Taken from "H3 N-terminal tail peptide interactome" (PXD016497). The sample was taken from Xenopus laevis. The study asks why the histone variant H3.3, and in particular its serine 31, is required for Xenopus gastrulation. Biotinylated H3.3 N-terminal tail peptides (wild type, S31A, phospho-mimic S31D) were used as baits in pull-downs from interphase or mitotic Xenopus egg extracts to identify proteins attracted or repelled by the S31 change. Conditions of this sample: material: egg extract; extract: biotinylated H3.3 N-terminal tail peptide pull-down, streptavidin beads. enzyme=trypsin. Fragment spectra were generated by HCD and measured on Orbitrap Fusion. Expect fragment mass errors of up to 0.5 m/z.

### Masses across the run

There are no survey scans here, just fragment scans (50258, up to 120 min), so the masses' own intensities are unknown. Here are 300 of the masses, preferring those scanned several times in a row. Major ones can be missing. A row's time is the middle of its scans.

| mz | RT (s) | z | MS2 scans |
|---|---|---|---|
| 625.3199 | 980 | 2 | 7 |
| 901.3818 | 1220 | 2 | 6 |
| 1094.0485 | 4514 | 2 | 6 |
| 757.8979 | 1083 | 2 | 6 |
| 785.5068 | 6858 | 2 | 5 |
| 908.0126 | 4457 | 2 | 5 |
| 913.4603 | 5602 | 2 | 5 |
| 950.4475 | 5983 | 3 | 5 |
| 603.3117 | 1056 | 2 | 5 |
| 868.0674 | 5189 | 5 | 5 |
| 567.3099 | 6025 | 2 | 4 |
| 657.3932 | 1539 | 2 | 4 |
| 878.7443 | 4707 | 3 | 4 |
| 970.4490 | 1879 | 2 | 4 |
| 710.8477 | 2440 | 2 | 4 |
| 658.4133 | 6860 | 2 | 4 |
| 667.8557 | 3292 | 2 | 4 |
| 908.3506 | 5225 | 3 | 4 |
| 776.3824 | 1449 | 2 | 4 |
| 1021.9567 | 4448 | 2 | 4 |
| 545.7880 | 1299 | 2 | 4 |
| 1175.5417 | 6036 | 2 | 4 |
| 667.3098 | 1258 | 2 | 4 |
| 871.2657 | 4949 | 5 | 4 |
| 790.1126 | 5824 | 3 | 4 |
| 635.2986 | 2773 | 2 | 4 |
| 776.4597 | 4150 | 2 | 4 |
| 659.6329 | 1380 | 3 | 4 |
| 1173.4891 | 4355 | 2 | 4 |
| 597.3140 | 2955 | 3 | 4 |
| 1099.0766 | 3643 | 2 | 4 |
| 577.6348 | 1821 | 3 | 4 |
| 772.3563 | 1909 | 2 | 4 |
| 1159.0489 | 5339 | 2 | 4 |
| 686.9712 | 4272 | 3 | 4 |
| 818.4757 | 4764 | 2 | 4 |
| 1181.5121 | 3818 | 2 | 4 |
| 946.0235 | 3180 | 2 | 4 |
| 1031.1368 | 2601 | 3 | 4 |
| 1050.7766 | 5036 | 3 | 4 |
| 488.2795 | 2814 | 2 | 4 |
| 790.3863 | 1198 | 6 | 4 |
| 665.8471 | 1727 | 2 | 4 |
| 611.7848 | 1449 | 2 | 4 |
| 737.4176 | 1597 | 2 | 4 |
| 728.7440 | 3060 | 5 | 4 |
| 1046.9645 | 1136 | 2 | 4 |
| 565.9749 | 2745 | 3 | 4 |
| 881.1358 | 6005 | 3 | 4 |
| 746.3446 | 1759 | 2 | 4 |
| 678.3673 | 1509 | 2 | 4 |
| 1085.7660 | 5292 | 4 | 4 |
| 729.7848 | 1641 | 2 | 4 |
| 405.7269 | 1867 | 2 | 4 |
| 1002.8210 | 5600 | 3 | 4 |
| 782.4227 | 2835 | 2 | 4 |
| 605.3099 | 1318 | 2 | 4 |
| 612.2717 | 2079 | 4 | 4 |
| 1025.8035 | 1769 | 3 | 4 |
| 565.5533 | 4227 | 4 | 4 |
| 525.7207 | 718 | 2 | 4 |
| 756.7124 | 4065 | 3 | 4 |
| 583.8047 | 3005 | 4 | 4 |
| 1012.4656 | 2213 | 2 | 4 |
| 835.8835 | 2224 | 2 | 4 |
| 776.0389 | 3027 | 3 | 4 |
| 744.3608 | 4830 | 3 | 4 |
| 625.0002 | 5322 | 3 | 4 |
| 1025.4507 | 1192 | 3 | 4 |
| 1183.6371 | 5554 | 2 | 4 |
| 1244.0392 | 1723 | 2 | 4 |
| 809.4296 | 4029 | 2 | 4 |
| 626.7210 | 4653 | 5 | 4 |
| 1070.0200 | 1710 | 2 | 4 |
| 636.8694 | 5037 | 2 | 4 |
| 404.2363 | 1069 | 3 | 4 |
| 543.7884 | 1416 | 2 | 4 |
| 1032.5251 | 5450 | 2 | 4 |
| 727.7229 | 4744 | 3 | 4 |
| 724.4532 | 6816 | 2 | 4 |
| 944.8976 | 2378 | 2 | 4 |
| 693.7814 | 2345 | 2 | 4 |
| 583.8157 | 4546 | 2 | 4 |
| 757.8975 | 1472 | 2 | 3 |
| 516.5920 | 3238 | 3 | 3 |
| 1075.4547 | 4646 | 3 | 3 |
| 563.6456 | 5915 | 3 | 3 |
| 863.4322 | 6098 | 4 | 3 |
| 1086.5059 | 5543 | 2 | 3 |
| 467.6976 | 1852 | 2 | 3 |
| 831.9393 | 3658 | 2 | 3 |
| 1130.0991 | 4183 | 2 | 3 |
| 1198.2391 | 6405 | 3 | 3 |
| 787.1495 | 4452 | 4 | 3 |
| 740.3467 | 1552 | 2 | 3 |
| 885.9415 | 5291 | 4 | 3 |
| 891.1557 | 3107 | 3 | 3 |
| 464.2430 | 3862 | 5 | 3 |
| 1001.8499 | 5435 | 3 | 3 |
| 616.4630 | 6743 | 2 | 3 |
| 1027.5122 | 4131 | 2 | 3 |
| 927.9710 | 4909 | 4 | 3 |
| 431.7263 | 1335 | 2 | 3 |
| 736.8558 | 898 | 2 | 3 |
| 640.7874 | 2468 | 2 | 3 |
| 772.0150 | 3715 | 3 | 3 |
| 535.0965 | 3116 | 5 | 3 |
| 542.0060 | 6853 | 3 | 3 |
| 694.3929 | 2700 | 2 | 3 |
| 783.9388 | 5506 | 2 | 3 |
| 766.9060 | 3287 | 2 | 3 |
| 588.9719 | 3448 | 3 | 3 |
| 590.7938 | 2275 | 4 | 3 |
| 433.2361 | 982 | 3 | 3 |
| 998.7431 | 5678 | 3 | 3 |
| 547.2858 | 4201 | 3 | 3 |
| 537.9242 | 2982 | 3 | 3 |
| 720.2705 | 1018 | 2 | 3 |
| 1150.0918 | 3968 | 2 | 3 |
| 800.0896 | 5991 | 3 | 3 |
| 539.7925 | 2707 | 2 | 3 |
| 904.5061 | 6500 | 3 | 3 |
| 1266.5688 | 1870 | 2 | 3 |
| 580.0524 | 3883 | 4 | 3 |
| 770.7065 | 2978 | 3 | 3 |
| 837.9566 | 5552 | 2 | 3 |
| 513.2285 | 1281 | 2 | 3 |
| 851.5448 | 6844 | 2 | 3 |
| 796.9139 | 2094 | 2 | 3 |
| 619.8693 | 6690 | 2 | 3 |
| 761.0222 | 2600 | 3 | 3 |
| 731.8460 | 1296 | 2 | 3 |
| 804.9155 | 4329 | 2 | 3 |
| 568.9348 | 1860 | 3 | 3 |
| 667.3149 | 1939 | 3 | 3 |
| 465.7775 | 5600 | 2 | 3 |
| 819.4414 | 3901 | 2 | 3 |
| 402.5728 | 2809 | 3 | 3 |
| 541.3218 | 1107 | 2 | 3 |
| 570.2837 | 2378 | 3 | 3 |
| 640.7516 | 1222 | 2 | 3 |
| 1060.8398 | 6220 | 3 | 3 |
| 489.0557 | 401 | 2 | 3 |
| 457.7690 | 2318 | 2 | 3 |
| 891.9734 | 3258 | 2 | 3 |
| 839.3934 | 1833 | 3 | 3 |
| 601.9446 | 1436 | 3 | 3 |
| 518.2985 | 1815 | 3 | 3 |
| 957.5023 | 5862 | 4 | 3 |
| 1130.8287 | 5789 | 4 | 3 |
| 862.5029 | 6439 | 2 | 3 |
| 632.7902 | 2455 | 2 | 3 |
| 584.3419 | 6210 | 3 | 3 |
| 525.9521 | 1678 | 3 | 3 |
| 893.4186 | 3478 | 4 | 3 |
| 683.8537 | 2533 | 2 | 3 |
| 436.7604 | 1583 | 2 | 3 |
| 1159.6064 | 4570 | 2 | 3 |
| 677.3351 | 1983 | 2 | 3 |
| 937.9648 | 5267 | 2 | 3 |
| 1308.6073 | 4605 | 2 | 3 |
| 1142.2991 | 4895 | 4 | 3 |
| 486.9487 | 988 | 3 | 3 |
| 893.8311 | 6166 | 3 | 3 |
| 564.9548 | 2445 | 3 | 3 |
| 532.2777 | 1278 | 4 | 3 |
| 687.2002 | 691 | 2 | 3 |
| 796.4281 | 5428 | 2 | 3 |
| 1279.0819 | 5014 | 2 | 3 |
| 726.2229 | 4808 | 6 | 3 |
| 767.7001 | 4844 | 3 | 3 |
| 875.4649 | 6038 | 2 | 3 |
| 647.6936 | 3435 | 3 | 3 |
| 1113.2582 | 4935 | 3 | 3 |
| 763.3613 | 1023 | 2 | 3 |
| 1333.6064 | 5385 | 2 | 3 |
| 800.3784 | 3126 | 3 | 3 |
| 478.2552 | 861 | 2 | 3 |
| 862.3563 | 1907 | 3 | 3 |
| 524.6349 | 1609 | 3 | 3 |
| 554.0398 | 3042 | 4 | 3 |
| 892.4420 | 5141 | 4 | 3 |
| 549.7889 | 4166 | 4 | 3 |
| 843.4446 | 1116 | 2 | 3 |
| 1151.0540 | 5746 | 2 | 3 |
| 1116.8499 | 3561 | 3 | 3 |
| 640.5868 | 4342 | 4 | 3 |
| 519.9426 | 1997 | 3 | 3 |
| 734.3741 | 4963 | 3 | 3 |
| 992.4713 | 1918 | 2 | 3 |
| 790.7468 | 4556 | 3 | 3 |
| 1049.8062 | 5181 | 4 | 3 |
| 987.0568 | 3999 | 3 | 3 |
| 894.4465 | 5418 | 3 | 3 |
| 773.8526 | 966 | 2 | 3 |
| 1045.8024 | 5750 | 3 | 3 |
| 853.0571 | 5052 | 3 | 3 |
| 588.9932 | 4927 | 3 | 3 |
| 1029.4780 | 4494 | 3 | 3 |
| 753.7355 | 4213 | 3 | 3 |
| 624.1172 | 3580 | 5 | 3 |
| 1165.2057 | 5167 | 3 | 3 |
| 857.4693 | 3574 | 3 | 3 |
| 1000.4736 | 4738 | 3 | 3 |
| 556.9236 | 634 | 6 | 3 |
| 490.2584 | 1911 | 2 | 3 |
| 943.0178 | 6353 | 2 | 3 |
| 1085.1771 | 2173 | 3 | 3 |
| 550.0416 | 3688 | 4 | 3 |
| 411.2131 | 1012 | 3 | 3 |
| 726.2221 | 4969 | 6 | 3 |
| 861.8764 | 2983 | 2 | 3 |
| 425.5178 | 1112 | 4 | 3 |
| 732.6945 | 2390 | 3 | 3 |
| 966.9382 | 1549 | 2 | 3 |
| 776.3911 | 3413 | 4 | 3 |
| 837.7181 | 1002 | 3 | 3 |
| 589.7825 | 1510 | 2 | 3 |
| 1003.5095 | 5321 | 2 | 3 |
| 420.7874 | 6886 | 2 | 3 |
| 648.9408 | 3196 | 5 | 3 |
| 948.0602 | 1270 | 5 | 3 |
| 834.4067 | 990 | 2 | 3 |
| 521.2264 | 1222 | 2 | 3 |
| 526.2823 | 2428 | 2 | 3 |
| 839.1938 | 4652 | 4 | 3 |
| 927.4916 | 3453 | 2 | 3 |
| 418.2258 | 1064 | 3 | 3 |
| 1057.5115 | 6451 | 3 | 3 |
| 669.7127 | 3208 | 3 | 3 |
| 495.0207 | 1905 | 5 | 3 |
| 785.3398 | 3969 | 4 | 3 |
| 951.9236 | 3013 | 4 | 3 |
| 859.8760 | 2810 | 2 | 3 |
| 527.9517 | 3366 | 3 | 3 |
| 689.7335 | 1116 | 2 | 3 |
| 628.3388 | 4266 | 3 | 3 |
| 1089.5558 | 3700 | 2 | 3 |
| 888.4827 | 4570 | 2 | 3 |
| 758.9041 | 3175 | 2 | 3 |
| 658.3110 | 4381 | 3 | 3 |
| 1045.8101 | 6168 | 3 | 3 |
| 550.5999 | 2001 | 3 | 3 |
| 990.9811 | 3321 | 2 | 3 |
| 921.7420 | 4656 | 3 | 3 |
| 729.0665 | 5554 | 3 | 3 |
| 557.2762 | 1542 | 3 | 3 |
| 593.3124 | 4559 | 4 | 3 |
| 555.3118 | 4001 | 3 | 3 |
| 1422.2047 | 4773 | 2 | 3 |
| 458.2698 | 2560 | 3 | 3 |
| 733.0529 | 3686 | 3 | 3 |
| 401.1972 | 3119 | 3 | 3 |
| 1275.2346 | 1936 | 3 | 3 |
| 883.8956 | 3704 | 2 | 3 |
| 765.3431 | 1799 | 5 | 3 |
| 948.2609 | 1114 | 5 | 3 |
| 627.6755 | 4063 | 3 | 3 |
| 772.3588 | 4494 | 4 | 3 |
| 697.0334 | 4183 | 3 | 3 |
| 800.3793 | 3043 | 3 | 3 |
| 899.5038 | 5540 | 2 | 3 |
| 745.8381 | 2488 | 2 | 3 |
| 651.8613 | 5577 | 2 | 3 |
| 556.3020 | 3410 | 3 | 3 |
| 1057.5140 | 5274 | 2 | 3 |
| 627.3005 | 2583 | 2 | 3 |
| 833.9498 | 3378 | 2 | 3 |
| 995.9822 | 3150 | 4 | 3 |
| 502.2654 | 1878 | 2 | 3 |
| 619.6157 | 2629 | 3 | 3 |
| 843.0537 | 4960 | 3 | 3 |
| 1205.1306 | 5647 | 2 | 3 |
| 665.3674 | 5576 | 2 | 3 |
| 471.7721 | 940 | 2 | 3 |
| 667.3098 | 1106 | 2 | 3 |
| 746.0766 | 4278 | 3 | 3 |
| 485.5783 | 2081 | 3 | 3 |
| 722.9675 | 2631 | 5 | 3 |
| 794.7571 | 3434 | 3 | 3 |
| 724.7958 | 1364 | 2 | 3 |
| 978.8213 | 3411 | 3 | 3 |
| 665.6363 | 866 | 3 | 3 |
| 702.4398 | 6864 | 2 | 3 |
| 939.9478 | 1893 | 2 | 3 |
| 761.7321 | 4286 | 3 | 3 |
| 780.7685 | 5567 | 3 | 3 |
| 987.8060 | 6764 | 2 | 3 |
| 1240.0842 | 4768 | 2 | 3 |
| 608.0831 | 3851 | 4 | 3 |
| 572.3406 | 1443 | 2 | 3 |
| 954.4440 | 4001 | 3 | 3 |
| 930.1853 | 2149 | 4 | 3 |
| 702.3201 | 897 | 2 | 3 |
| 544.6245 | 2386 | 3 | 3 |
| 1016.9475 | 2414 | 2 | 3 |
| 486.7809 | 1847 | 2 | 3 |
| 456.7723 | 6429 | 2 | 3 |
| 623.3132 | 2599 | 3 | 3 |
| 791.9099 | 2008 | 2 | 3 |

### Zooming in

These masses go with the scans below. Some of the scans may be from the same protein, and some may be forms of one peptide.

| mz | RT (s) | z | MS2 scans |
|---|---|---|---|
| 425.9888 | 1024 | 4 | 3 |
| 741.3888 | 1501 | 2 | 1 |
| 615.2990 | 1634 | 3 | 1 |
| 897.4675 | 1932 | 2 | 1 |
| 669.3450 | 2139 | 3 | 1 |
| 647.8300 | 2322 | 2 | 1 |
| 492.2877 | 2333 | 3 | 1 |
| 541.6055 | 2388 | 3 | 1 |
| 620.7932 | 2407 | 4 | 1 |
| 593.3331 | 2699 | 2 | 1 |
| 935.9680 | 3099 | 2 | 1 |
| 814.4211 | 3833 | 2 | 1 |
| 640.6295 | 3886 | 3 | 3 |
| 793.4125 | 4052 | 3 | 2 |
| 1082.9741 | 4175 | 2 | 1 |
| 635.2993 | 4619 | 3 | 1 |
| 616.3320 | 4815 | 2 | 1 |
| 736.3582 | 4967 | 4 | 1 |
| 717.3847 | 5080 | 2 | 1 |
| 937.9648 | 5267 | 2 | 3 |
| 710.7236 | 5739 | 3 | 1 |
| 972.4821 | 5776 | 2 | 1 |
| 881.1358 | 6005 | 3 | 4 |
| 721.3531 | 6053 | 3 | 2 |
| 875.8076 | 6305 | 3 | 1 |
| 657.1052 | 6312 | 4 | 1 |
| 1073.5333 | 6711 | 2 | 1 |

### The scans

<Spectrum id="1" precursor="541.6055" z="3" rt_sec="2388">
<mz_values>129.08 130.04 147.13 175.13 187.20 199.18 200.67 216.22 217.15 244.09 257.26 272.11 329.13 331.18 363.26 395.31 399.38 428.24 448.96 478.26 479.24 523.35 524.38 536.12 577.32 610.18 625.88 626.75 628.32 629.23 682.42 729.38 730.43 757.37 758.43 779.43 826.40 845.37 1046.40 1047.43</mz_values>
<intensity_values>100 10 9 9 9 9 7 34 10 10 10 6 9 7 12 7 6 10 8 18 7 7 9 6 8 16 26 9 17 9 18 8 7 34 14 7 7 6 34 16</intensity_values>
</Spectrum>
Ranking:
  DGRVLSESSDVFSKP, confident, 99%
Protein: Keratin, type II cytoskeletal 8 (P08776) (or a close relative)
Peak assignments: 244.09 y2; 329.13 b3; 331.18 y3; 428.24 b4; 478.26 y4; 479.24 y4 M+1; 523.35 b5-H2O; 577.32 y5; 628.32 b6; 629.23 b6 M+1; 757.37 b7; 758.43 b7 M+1; 779.43 y7; 826.40 b8-H2O; 1046.40 b10; 1047.43 b10 M+1

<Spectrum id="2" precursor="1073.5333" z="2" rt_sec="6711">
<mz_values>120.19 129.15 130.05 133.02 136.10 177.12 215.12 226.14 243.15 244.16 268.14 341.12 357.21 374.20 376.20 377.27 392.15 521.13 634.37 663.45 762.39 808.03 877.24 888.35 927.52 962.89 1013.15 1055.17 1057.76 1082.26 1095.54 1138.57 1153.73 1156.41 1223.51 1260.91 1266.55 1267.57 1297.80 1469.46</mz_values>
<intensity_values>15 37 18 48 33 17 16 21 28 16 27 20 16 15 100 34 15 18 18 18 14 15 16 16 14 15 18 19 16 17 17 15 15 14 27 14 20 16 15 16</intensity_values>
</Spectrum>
Ranking:
  ITAFEDFVQSMDVAAFNKI, confident, 99%
Protein: Elongation factor 1-beta (eef1b, P30151)
Peak assignments: 120.19 F immonium; 215.12 b2; 243.15 y2-NH3; 268.14 b3-H2O; 357.21 y3-NH3; 374.20 y3; 521.13 y4; 663.45 y6; 762.39 y7; 877.24 y8; 1095.54 y10; 1138.57 b10; 1223.51 y11; 1469.46 y13

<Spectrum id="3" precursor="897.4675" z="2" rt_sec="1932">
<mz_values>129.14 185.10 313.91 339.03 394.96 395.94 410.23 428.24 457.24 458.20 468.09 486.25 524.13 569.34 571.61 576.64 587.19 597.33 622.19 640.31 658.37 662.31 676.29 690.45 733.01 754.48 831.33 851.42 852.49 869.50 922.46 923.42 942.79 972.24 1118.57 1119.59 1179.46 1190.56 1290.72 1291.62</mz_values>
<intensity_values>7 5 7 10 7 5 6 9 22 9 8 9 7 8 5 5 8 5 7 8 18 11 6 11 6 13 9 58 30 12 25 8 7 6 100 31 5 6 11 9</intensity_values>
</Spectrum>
Ranking:
  TATTETAPVAPPAEPAAAK, fairly confident, 90%
Protein: Histone H1B (P06893)
Peak assignments: 129.14 y1-H2O; 457.24 y5; 458.20 y5 M+1; 486.25 b5-H2O; 569.34 y6-NH3; 587.19 b6-H2O; 640.31 y7-NH3; 658.37 b7-H2O; 676.29 b7; 754.48 y8; 851.42 y9; 852.49 y9 M+1; 922.46 y10; 923.42 y10 M+1; 1118.57 y12; 1119.59 y12 M+1; 1190.56 b13-H2O; 1290.72 y14; 1291.62 y14 M+1

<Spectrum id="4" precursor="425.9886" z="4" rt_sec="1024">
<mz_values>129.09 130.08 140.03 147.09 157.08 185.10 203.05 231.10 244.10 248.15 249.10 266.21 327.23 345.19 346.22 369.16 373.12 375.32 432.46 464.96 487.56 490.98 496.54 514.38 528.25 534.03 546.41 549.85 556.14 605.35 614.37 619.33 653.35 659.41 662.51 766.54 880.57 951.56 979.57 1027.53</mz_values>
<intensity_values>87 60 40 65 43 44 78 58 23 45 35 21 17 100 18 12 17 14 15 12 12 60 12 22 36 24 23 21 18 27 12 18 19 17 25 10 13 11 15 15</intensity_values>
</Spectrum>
Ranking: unassigned

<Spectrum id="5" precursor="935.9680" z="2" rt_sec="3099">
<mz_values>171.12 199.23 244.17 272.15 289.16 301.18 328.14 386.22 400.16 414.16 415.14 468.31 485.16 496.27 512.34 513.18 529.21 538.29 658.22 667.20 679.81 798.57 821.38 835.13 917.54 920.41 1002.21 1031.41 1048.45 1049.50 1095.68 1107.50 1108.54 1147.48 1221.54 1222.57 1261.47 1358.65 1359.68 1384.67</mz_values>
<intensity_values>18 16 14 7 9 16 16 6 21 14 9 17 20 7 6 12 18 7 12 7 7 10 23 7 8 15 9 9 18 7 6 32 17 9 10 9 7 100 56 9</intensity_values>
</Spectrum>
Ranking:
  VGDQLPNVQVYEGGPGNK, confident, 99%
Protein: Peroxiredoxin-5 (XELAEV_18022201mg, A0A974HNH0)
Peak assignments: 244.17 a3 or y2-NH3; 272.15 b3; 301.18 y3-NH3; 400.16 b4; 415.14 y4; 485.16 a5; 496.27 b5-NH3; 512.34 y6-NH3; 513.18 b5; 529.21 y6; 658.22 y7; 679.81 y13(2+); 821.38 y8; 920.41 y9; 1031.41 y10-NH3; 1048.45 y10; 1049.50 y10 M+1; 1147.48 y11; 1261.47 y12; 1358.65 y13; 1359.68 y13 M+1

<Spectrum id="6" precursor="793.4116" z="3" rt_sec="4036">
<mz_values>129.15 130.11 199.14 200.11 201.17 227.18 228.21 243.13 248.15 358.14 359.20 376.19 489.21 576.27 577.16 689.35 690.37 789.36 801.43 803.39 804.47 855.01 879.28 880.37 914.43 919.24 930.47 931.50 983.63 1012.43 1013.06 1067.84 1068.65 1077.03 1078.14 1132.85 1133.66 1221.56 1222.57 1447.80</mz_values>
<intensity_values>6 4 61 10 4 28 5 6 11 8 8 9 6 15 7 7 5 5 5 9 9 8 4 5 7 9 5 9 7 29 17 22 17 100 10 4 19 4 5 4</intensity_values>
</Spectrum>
Ranking:
  LLEGEESRLESGFQNLSIQTK, confident, 99%
Protein: Keratin, type II cytoskeletal 8 (P08776) (or a close relative)
Peak assignments: 129.15 y1-H2O; 199.14 a2; 227.18 b2; 248.15 y2; 358.14 y3-H2O; 359.20 y3-NH3; 376.19 y3; 489.21 y4; 576.27 y5; 577.16 y5 M+1; 689.35 y6; 803.39 y7; 914.43 b8; 919.24 y16(2+); 931.50 y8; 983.63 y17(2+); 1012.43 y18(2+); 1067.84 y19-H2O(2+) or y19-NH3(2+); 1222.57 y11

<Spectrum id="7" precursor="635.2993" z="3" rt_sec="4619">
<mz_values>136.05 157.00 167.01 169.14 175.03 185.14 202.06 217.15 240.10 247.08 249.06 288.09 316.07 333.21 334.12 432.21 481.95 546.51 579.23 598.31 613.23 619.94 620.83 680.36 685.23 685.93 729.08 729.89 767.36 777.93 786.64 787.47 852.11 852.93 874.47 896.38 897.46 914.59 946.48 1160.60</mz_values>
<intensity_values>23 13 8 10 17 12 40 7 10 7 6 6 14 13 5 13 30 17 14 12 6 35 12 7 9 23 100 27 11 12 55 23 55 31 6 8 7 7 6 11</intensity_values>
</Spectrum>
Ranking:
  SNMDSMFEAYIGNLRR, confident, 99%
Protein: a variant or close relative of Keratin, type II cytoskeletal 8 (P08776)
Peak assignments: 136.05 Y immonium; 157.00 y1-H2O; 167.01 b3(2+); 175.03 y1; 185.14 b2-NH3; 202.06 b2; 316.07 b3-NH3; 333.21 b3; 481.95 y8(2+); 546.51 y9(2+); 598.31 y5-NH3; 619.94 y10(2+); 685.23 y11(2+); 729.08 y12(2+); 786.64 y13(2+); 852.11 y14(2+); 874.47 y7-NH3

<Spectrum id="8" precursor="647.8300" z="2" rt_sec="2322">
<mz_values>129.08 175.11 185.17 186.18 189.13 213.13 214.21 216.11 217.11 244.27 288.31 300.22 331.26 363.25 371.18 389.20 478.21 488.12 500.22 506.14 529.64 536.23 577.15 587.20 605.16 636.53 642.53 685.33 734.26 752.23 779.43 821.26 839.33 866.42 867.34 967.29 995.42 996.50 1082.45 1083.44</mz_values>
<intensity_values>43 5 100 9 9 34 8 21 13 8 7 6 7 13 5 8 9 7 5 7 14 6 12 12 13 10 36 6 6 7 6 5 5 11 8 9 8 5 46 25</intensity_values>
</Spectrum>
Relative to scan 1, the neutral mass is about 328.15 Da lighter. Recurring here: scan 1's y2, y3, y4, y5 and y7. Moved by the same mass: that scan's b6 to 300.22 (b3 here).
Ranking:
  VLSESSDVFSKP, confident, 99%
Protein: Keratin, type II cytoskeletal 8 (P08776) (or a close relative)
Peak assignments: 185.17 a2; 213.13 b2; 244.27 y2; 300.22 b3; 331.26 y3; 478.21 y4; 488.12 a5; 577.15 y5; 779.43 y7; 866.42 y8; 867.34 y8 M+1; 995.42 y9; 996.50 y9 M+1; 1082.45 y10; 1083.44 y10 M+1

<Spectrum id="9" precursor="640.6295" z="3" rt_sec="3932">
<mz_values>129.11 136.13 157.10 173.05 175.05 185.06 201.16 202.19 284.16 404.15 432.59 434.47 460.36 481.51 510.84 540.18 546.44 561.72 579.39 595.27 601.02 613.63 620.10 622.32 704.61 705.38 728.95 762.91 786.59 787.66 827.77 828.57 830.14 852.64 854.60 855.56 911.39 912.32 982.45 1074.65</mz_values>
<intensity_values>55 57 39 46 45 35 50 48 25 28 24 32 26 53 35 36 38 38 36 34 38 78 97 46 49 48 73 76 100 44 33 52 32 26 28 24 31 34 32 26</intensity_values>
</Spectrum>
Compared with scan 7, the neutral mass is about 15.99 Da heavier. Shared peaks include scan 7's y1, y9(2+), y10(2+), y12(2+) and y13(2+).
Ranking:
  SNM(+15.99)DSMFEAYIGNLRR, leaning, 80%
  SNMDSM(+15.99)FEAYIGNLRR, doubtful, 10%
Protein: a variant or close relative of Keratin, type II cytoskeletal 8 (P08776)
Peak assignments, taking the likeliest candidate: 136.13 Y immonium; 157.10 y1-H2O; 175.05 y1; 546.44 y9(2+); 620.10 y10(2+); 728.95 y12(2+); 786.59 y13(2+); 1074.65 y9-NH3

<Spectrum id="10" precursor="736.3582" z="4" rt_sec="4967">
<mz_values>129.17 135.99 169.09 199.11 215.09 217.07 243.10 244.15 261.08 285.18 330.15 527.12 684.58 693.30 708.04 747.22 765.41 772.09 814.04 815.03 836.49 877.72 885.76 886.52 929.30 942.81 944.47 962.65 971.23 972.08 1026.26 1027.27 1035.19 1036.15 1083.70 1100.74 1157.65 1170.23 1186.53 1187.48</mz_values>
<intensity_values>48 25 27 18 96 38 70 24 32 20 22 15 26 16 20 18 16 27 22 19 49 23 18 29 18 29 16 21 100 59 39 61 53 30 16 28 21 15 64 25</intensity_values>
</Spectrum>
Ranking:
  LESELGNMQGLVEDFKNKYEDEINK, confident, 99%
Protein: a variant or close relative of Keratin, type II cytoskeletal 8 (P08776)
Peak assignments: 129.17 y1-H2O; 135.99 Y immonium; 215.09 a2; 243.10 b2; 261.08 y2; 330.15 b3; 747.22 y6; 772.09 y12(2+); 814.04 b21(3+); 836.49 y13(2+); 885.76 y14(2+); 942.81 y15(2+); 971.23 y16(2+); 1035.19 y17(2+); 1100.74 y18(2+); 1157.65 y19(2+); 1186.53 y20(2+)

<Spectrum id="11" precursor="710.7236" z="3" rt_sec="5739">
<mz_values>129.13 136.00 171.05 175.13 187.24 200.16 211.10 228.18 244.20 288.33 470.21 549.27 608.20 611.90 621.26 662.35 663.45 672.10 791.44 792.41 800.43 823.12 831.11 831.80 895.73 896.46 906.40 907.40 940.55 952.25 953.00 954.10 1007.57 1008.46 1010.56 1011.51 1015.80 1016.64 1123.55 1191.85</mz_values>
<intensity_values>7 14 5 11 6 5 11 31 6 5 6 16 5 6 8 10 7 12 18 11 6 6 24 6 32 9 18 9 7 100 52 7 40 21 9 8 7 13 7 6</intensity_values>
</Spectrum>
Ranking:
  VQLEARLEALTDEINFLR, confident, 99%
Protein: Keratin, type II cytoskeletal 8 (P08776) (or a close relative)
Peak assignments: 175.13 y1; 200.16 a2; 211.10 b2-NH3; 228.18 b2; 288.33 y2; 470.21 b4; 549.27 y4; 662.35 y5; 791.44 y6; 792.41 y6 M+1; 831.11 y14(2+); 895.73 y15(2+); 906.40 y7; 907.40 y7 M+1; 952.25 y16(2+); 1007.57 y8; 1008.46 y8 M+1; 1010.56 b9; 1123.55 b10

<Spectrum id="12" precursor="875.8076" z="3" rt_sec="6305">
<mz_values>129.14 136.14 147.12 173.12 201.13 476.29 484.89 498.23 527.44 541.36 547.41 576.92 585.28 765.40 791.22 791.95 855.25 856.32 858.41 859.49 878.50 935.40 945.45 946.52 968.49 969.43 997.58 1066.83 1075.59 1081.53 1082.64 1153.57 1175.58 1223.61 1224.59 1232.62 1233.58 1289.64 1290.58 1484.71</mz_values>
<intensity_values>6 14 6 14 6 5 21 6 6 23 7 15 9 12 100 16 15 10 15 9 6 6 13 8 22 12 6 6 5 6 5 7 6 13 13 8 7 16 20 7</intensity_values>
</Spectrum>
Ranking:
  MRYVAAYLLAALGGTESPTIADLTK, confident, 99%
Protein: Large ribosomal subunit protein P2 (rplp2.L, Q0IHG1)
Peak assignments: 129.14 y1-H2O; 136.14 Y immonium; 147.12 y1; 476.29 y4; 484.89 b8(2+); 541.36 b9(2+); 547.41 y5; 576.92 b10(2+); 855.25 b7; 856.32 b7 M+1; 858.41 y8; 859.49 y8 M+1; 945.45 y9; 946.52 y9 M+1; 968.49 b8; 969.43 b8 M+1; 1075.59 b21(2+); 1081.53 b9; 1175.58 y11; 1223.61 b11; 1232.62 y12; 1233.58 y12 M+1; 1289.64 y13

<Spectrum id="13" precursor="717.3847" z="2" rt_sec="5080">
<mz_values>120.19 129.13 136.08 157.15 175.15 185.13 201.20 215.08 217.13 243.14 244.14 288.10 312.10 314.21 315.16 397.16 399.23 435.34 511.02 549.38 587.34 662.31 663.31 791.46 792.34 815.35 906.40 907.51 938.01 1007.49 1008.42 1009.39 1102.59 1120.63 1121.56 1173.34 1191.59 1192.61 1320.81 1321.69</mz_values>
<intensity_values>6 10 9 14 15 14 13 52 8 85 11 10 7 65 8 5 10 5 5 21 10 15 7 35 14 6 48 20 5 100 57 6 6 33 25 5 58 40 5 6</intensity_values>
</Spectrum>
Compared with scan 11, this peptide measures about 696.39 Da lighter. Shared peaks include that scan's y1, y2, y4, y5, y6, y7 and y8. Moved by the same mass: that scan's b9 to 314.21 (b3 here).
Ranking:
  LEALTDEINFLR, confident, 99%
Protein: Keratin, type II cytoskeletal 8 (P08776) (or a close relative)
Peak assignments: 120.19 F immonium; 157.15 y1-H2O; 175.15 y1; 215.08 a2; 243.14 b2; 288.10 y2; 314.21 b3; 399.23 a4; 435.34 y3; 549.38 y4; 587.34 y10-H2O(2+); 662.31 y5; 663.31 y5 M+1; 791.46 y6; 792.34 y6 M+1; 906.40 y7; 907.51 y7 M+1; 1007.49 y8; 1008.42 y8 M+1; 1102.59 y9-H2O; 1120.63 y9; 1121.56 y9 M+1; 1191.59 y10; 1192.61 y10 M+1; 1320.81 y11

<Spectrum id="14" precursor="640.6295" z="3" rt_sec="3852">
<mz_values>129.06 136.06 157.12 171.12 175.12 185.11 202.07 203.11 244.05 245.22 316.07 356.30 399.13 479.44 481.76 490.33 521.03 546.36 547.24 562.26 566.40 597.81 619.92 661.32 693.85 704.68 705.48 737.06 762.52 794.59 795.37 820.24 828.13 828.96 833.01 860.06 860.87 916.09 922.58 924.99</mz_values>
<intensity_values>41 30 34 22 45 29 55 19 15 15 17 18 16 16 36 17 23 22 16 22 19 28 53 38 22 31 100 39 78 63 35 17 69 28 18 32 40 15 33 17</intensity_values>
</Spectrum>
Against scan 7, this peptide measures about 15.99 Da heavier. Shared peaks include scan 7's b2, y1, y8(2+), y9(2+) and y10(2+). Moved by the same mass, divided by the ion's charge: that scan's y12(2+) to 737.06, y13(2+) to 794.59, y14(2+) to 860.06.
Ranking:
  SNMDSM(+15.99)FEAYIGNLRR, confident, 99%
Protein: a variant or close relative of Keratin, type II cytoskeletal 8 (P08776)
Peak assignments: 136.06 Y immonium; 157.12 y1-H2O; 175.12 y1; 185.11 b2-NH3; 202.07 b2; 316.07 b3-NH3; 481.76 y8(2+); 546.36 y9(2+); 619.92 y10(2+); 693.85 y11(2+); 737.06 y12(2+); 794.59 y13(2+); 860.06 y14(2+)

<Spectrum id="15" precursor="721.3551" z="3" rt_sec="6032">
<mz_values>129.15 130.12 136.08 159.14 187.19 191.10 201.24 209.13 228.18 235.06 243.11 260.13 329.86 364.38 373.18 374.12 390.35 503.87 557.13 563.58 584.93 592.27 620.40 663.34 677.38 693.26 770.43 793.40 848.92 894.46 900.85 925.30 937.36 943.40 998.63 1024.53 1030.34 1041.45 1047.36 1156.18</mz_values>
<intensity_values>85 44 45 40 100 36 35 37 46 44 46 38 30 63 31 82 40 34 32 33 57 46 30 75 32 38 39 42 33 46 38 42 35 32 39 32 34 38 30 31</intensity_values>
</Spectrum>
Ranking:
  ITAFEDFVQSM(+15.99)DVAAFNKI, fairly confident, 90%
Protein: Elongation factor 1-beta (eef1b, P30151)
Peak assignments: 187.19 a2; 260.13 y2; 374.12 y3; 592.27 y5; 620.40 y11(2+); 663.34 y6; 677.38 b6; 1024.53 y9

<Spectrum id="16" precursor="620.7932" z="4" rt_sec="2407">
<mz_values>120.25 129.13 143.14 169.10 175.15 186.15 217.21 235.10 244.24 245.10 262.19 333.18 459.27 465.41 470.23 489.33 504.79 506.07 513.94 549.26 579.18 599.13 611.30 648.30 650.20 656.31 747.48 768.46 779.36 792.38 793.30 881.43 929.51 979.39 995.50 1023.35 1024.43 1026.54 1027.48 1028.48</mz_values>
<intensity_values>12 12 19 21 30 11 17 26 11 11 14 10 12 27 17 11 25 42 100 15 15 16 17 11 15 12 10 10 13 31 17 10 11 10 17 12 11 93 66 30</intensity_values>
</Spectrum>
Ranking:
  AAANHNAEEDFNAVPHSFVFHR, confident, 99%
Protein: Ppan protein (Ppan, Q7ZXC5)
Peak assignments: 143.14 b2; 175.15 y1; 186.15 a3; 459.27 y3; 465.41 y7(2+) or b5; 513.94 y8(2+); 579.18 b6; 599.13 y10(2+); 611.30 y15(3+); 650.20 b7; 656.31 y11(2+); 779.36 b8; 792.38 y6; 793.30 y6 M+1; 929.51 y7; 1023.35 b10; 1026.54 y8; 1027.48 y8 M+1

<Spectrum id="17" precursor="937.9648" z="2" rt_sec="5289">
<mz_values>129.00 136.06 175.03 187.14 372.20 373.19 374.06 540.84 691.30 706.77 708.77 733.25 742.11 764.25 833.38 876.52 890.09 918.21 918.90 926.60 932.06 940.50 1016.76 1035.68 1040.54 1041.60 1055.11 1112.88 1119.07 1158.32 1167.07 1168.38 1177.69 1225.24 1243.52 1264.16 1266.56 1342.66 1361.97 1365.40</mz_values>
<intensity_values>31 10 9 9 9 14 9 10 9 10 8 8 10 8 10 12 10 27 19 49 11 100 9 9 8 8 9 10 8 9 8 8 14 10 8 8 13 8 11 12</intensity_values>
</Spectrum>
Ranking: no reliable match

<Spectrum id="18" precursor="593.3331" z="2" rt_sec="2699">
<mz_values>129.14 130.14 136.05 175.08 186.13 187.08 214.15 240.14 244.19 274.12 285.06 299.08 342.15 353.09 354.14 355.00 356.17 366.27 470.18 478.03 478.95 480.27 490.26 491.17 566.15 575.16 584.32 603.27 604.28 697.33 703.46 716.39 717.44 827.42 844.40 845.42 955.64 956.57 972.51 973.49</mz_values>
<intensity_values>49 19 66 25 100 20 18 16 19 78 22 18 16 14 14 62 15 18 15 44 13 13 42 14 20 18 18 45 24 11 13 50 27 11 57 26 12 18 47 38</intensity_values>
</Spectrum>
Ranking:
  NVQQLITDVR, confident, 99%
Protein: Ppan protein (Ppan, Q7ZXC5)
Peak assignments: 175.08 y1; 186.13 a2; 214.15 b2; 274.12 y2; 342.15 b3; 470.18 b4; 490.26 y4; 491.17 y4 M+1; 584.32 p-H2O(2+); 603.27 y5; 604.28 y5 M+1; 716.39 y6; 717.44 y6 M+1; 827.42 y7-NH3; 844.40 y7; 845.42 y7 M+1; 972.51 y8; 973.49 y8 M+1

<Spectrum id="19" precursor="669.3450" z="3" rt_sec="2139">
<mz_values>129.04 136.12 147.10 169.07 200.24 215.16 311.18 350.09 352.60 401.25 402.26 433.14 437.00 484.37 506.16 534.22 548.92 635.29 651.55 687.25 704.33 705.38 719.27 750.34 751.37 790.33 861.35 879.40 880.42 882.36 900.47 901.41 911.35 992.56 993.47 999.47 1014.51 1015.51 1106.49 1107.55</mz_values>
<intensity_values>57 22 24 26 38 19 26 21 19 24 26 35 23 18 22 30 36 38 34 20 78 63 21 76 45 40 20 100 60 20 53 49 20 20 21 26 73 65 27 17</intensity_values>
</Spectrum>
Ranking:
  KALGNYGPVNIEDTTGSAAK, confident, 99%
Protein: Elongation factor 1-beta (eef1b, P30151)
Peak assignments: 129.04 y1-H2O; 136.12 Y immonium; 147.10 y1; 200.24 b2 or y2-H2O; 352.60 b7(2+); 401.25 b8(2+); 433.14 y5; 484.37 b5; 534.22 y6; 635.29 y7; 651.55 y13(2+); 687.25 b7-NH3; 704.33 b7; 750.34 y8; 751.37 y8 M+1; 861.35 y9-H2O; 879.40 y9; 880.42 y9 M+1; 882.36 b9-H2O; 900.47 b9; 992.56 y10; 1014.51 b10; 1106.49 y11; 1107.55 y11 M+1

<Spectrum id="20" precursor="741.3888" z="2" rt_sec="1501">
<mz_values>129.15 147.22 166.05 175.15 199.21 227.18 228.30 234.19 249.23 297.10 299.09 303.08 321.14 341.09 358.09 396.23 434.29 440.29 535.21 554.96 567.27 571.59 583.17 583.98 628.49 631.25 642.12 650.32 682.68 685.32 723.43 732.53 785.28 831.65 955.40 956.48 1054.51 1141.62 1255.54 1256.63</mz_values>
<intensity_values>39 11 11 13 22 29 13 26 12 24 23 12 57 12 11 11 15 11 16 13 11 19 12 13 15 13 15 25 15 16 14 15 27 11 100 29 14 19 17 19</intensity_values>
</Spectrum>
Ranking:
  ILNSVGIETDQHR, confident, 99%
Protein: Large ribosomal subunit protein P2 (rplp2.L, Q0IHG1)
Peak assignments: 175.15 y1; 199.21 a2; 227.18 b2; 341.09 b3; 440.29 y3; 567.27 b6-NH3; 628.49 y11(2+); 685.32 y12(2+); 732.53 p-H2O(2+); 785.28 y6; 955.40 y8; 956.48 y8 M+1; 1054.51 y9; 1141.62 y10; 1255.54 y11

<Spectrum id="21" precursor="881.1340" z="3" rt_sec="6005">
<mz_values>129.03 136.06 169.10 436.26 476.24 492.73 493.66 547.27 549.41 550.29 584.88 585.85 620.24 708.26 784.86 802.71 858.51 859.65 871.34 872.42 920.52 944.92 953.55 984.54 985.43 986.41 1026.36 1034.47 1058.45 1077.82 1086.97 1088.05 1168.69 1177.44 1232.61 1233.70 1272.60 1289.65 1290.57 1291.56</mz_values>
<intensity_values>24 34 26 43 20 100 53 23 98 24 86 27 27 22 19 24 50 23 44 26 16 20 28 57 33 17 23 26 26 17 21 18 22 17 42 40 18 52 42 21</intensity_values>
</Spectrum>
Compared with scan 12, the neutral mass is about 15.98 Da heavier. Recurring here: scan 12's y4, y5, y8, y12 and y13. Moved by the same mass, divided by the ion's charge: scan 12's b7 to 871.34, b8 to 984.54, b8(2+) to 492.73, b9(2+) to 549.41, b10(2+) to 584.88.
Ranking:
  M(+15.99)RYVAAYLLAALGGTESPTIADLTK, confident, 99%
Protein: Large ribosomal subunit protein P2 (rplp2.L, Q0IHG1)
Peak assignments: 129.03 y1-H2O; 136.06 Y immonium; 436.26 b7(2+); 476.24 y4; 492.73 b8(2+); 547.27 y5; 549.41 b9(2+); 584.88 b10(2+); 620.24 b5-NH3 or b11(2+); 708.26 b6; 784.86 b15(2+); 858.51 y8; 859.65 y8 M+1; 871.34 b7; 872.42 b7 M+1; 984.54 b8; 985.43 b8 M+1; 1168.69 b10; 1232.61 y12; 1233.70 y12 M+1; 1272.60 y13-NH3; 1289.65 y13; 1290.57 y13 M+1

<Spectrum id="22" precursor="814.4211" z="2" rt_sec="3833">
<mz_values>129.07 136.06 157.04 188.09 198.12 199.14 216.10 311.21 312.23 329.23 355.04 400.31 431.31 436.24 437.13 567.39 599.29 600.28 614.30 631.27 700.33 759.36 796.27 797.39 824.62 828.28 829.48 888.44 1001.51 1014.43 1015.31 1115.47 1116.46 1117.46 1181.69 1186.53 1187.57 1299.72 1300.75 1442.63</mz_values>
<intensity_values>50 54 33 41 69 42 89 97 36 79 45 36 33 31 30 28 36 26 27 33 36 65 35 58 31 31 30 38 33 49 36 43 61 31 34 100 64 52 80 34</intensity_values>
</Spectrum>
Ranking:
  NTILATWQTYTTSK, confident, 99%
Protein: Eukaryotic translation initiation factor 2A (eif2a.L, A0A1L8GAF3)
Peak assignments: 129.07 y1-H2O; 136.06 Y immonium; 188.09 a2; 198.12 b2-H2O; 216.10 b2; 311.21 b3-H2O; 329.23 b3; 436.24 y4; 599.29 y5; 614.30 b6; 700.33 y6; 828.28 y7; 1014.43 y8; 1015.31 y8 M+1; 1115.47 y9; 1186.53 y10; 1187.57 y10 M+1; 1299.72 y11

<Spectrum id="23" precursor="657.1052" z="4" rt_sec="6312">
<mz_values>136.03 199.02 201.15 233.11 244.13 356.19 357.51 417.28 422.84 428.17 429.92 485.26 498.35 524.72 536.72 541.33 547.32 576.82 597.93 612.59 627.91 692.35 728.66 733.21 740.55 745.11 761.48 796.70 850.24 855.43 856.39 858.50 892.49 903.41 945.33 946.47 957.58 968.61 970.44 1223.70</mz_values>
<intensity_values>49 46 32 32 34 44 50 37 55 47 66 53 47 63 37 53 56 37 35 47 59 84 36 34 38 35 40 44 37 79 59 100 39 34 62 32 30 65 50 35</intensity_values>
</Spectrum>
The same neutral mass as scan 12, in a different charge state and at about the same time. Shared peaks include scan 12's b7, b8, b9(2+), b10(2+), b11, y5 and y8.
Ranking:
  MRYVAAYLLAALGGTESPTIADLTK, fairly confident, 90%
Protein: Large ribosomal subunit protein P2 (rplp2.L, Q0IHG1)
Peak assignments: 136.03 Y immonium; 428.17 b7(2+); 429.92 y8(2+); 541.33 b9(2+); 547.32 y5; 576.82 b10(2+); 612.59 b11(2+); 692.35 b6; 761.48 y7; 855.43 b7; 858.50 y8; 968.61 b8; 1223.70 b11

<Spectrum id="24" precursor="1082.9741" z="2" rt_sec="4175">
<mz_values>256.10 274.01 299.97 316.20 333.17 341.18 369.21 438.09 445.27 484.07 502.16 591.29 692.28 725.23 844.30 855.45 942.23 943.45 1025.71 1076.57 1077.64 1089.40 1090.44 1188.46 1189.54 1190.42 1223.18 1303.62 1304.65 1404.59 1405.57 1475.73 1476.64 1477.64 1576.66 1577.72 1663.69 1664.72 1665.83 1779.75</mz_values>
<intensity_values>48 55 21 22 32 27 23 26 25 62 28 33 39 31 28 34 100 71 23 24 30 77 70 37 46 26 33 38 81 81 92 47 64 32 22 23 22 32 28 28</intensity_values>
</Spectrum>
Ranking:
  EGSLDSTATDVFSYTEEGEK, confident, 99%
Protein: a variant or close relative of 26S proteasome non-ATPase regulatory subunit 12 (Psmd12, Q7ZTL2)
Peak assignments: 256.10 b3-H2O; 274.01 b3; 316.20 y3-NH3; 333.17 y3; 369.21 b4-H2O; 445.27 y4-NH3; 484.07 b5-H2O; 502.16 b5; 591.29 y5; 692.28 y6; 844.30 b9-H2O; 855.45 y7; 942.23 y8; 1076.57 b11; 1089.40 y9; 1188.46 y10; 1303.62 y11; 1404.59 y12; 1475.73 y13; 1576.66 y14; 1577.72 y14 M+1; 1663.69 y15

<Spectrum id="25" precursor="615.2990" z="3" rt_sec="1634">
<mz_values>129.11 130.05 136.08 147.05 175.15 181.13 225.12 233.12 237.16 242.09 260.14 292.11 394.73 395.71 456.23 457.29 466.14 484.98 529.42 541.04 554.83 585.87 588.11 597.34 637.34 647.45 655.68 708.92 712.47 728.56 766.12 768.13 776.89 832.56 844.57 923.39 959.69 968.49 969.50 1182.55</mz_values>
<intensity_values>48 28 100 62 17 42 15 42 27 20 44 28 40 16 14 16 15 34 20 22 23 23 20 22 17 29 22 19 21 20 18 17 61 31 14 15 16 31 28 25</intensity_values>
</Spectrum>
Ranking:
  YQELQTSAGRYGDDLK, confident, 99%
Protein: Keratin, type II cytoskeletal 8 (P08776) (or a close relative)
Peak assignments: 129.11 y1-H2O; 136.08 Y immonium; 147.05 y1; 242.09 y2-H2O; 260.14 y2; 292.11 b2; 394.73 y11(3+); 541.04 y10(2+); 655.68 y12(2+); 712.47 y13(2+); 776.89 y14(2+); 923.39 y8; 1182.55 y11

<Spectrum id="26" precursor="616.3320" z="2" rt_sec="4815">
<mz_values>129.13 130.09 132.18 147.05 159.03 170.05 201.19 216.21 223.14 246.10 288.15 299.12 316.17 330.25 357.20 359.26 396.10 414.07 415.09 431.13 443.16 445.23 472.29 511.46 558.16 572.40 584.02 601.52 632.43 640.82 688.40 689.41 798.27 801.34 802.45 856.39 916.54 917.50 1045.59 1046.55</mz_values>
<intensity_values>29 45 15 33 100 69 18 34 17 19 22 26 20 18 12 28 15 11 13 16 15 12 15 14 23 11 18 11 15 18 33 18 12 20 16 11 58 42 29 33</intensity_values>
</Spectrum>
Ranking:
  WEDISELLVK, confident, 99%
Protein: Ppan protein (Ppan, Q7ZXC5)
Peak assignments: 129.13 y1-H2O; 130.09 y1-NH3; 147.05 y1; 246.10 y2; 288.15 a2; 299.12 b2-NH3; 316.17 b2; 359.26 y3; 414.07 b3-NH3; 431.13 b3; 472.29 y4; 601.52 y5; 688.40 y6; 689.41 y6 M+1; 801.34 y7; 916.54 y8; 917.50 y8 M+1; 1045.59 y9

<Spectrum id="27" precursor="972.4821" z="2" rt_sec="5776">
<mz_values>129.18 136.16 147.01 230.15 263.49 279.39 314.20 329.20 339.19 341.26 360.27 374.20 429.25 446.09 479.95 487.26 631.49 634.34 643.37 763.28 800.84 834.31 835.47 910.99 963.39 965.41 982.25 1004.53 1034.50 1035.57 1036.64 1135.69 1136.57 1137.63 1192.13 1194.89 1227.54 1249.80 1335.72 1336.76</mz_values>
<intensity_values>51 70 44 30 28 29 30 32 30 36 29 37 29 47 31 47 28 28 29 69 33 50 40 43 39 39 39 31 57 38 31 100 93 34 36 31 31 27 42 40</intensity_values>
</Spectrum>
Ranking:
  YSNDESITSLAEFIVQK, confident, 99%
Protein: DnaJ homolog subfamily C member 13 isoform X1 (dnajc13.S, A0A8J0VMZ4)
Peak assignments: 147.01 y1; 374.20 y3; 487.26 y4; 634.34 y5; 763.28 y6; 834.31 y7; 963.39 p-H2O(2+); 1034.50 y9; 1035.57 y9 M+1; 1135.69 y10; 1335.72 y12; 1336.76 y12 M+1

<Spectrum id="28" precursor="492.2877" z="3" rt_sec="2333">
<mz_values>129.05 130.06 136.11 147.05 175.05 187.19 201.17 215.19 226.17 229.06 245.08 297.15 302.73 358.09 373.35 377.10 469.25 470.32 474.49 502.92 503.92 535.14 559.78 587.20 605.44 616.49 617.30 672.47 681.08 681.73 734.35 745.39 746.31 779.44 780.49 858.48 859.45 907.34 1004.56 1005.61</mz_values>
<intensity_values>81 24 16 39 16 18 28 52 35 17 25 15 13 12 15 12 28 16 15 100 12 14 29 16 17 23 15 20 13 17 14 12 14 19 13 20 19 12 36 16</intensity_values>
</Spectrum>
Ranking:
  LEDIPKYKDLLK, confident, 99%
Protein: 26S proteasome non-ATPase regulatory subunit 12 (Psmd12, Q7ZTL2)
Peak assignments: 129.05 y1-H2O; 136.11 Y immonium; 147.05 y1; 187.19 y3(2+); 215.19 a2; 358.09 b3; 373.35 y3; 502.92 y8(2+); 559.78 y9(2+); 616.49 y5; 672.47 y11-H2O(2+); 681.73 y11(2+); 779.44 y6; 1004.56 y8; 1005.61 y8 M+1

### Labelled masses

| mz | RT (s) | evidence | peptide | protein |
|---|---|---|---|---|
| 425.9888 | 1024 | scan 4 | unknown | - |
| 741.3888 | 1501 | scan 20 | ILNSVGIETDQHR | rplp2.L |
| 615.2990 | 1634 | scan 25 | YQELQTSAGRYGDDLK | Keratin, type II cytoskeletal 8 (P08776) (or a close relative) |
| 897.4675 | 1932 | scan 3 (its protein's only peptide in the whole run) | TATTETAPVAPPAEPAAAK | Histone H1B (P06893) (rests on one peptide) |
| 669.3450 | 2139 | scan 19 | KALGNYGPVNIEDTTGSAAK | eef1b |
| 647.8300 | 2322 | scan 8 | VLSESSDVFSKP | Keratin, type II cytoskeletal 8 (P08776) (or a close relative) |
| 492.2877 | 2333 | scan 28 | LEDIPKYKDLLK | Psmd12 |
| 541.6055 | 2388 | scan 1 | DGRVLSESSDVFSKP | Keratin, type II cytoskeletal 8 (P08776) (or a close relative) |
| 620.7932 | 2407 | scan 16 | AAANHNAEEDFNAVPHSFVFHR | Ppan |
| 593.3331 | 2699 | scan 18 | NVQQLITDVR | Ppan |
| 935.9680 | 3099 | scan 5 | VGDQLPNVQVYEGGPGNK | Peroxiredoxin-5 (A0A974HNH0) |
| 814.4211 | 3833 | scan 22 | NTILATWQTYTTSK | eif2a.L |
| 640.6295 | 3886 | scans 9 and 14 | SNMDSM(+15.99)FEAYIGNLRR | a variant or close relative of Keratin, type II cytoskeletal 8 (P08776) |
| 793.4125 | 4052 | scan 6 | LLEGEESRLESGFQNLSIQTK | Keratin, type II cytoskeletal 8 (P08776) (or a close relative) |
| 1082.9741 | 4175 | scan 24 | EGSLDSTATDVFSYTEEGEK | a variant or close relative of Psmd12 |
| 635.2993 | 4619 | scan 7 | SNMDSMFEAYIGNLRR | a variant or close relative of Keratin, type II cytoskeletal 8 (P08776) |
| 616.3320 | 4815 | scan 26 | WEDISELLVK | Ppan |
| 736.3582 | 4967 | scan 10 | LESELGNMQGLVEDFKNKYEDEINK | a variant or close relative of Keratin, type II cytoskeletal 8 (P08776) |
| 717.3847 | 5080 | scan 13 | LEALTDEINFLR | Keratin, type II cytoskeletal 8 (P08776) (or a close relative) |
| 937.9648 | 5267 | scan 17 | unknown | - |
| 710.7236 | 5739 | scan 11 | VQLEARLEALTDEINFLR | Keratin, type II cytoskeletal 8 (P08776) (or a close relative) |
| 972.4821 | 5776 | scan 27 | YSNDESITSLAEFIVQK | dnajc13.S |
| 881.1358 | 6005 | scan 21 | M(+15.99)RYVAAYLLAALGGTESPTIADLTK | rplp2.L |
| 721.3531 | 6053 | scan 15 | ITAFEDFVQSM(+15.99)DVAAFNKI | eef1b |
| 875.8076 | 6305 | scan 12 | MRYVAAYLLAALGGTESPTIADLTK | rplp2.L |
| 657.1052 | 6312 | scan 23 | MRYVAAYLLAALGGTESPTIADLTK | rplp2.L |
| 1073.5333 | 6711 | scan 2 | ITAFEDFVQSMDVAAFNKI | eef1b |

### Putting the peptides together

- Scans 1, 6, 7, 8, 9, 10, 11, 13, 14 and 25: 8 peptides of Keratin, type II cytoskeletal 8 (P08776) or of its close relatives.
- Scans 2, 15 and 19: 2 peptides of Elongation factor 1-beta (eef1b, P30151). These scans cover residues 74-93 and 209-227 of its 227 residues.
- Scans 12, 20, 21 and 23: 2 peptides of Large ribosomal subunit protein P2 (rplp2.L, Q0IHG1). These scans cover residues 1-38 of its 115 residues.
- Scans 16, 18 and 26: 3 peptides of Ppan protein (Ppan, Q7ZXC5). These scans cover residues 20-41, 47-56 and 229-238 of its 655 residues.
- Scans 24 and 28: 2 peptides of 26S proteasome non-ATPase regulatory subunit 12 (Psmd12, Q7ZTL2) or of its close relatives.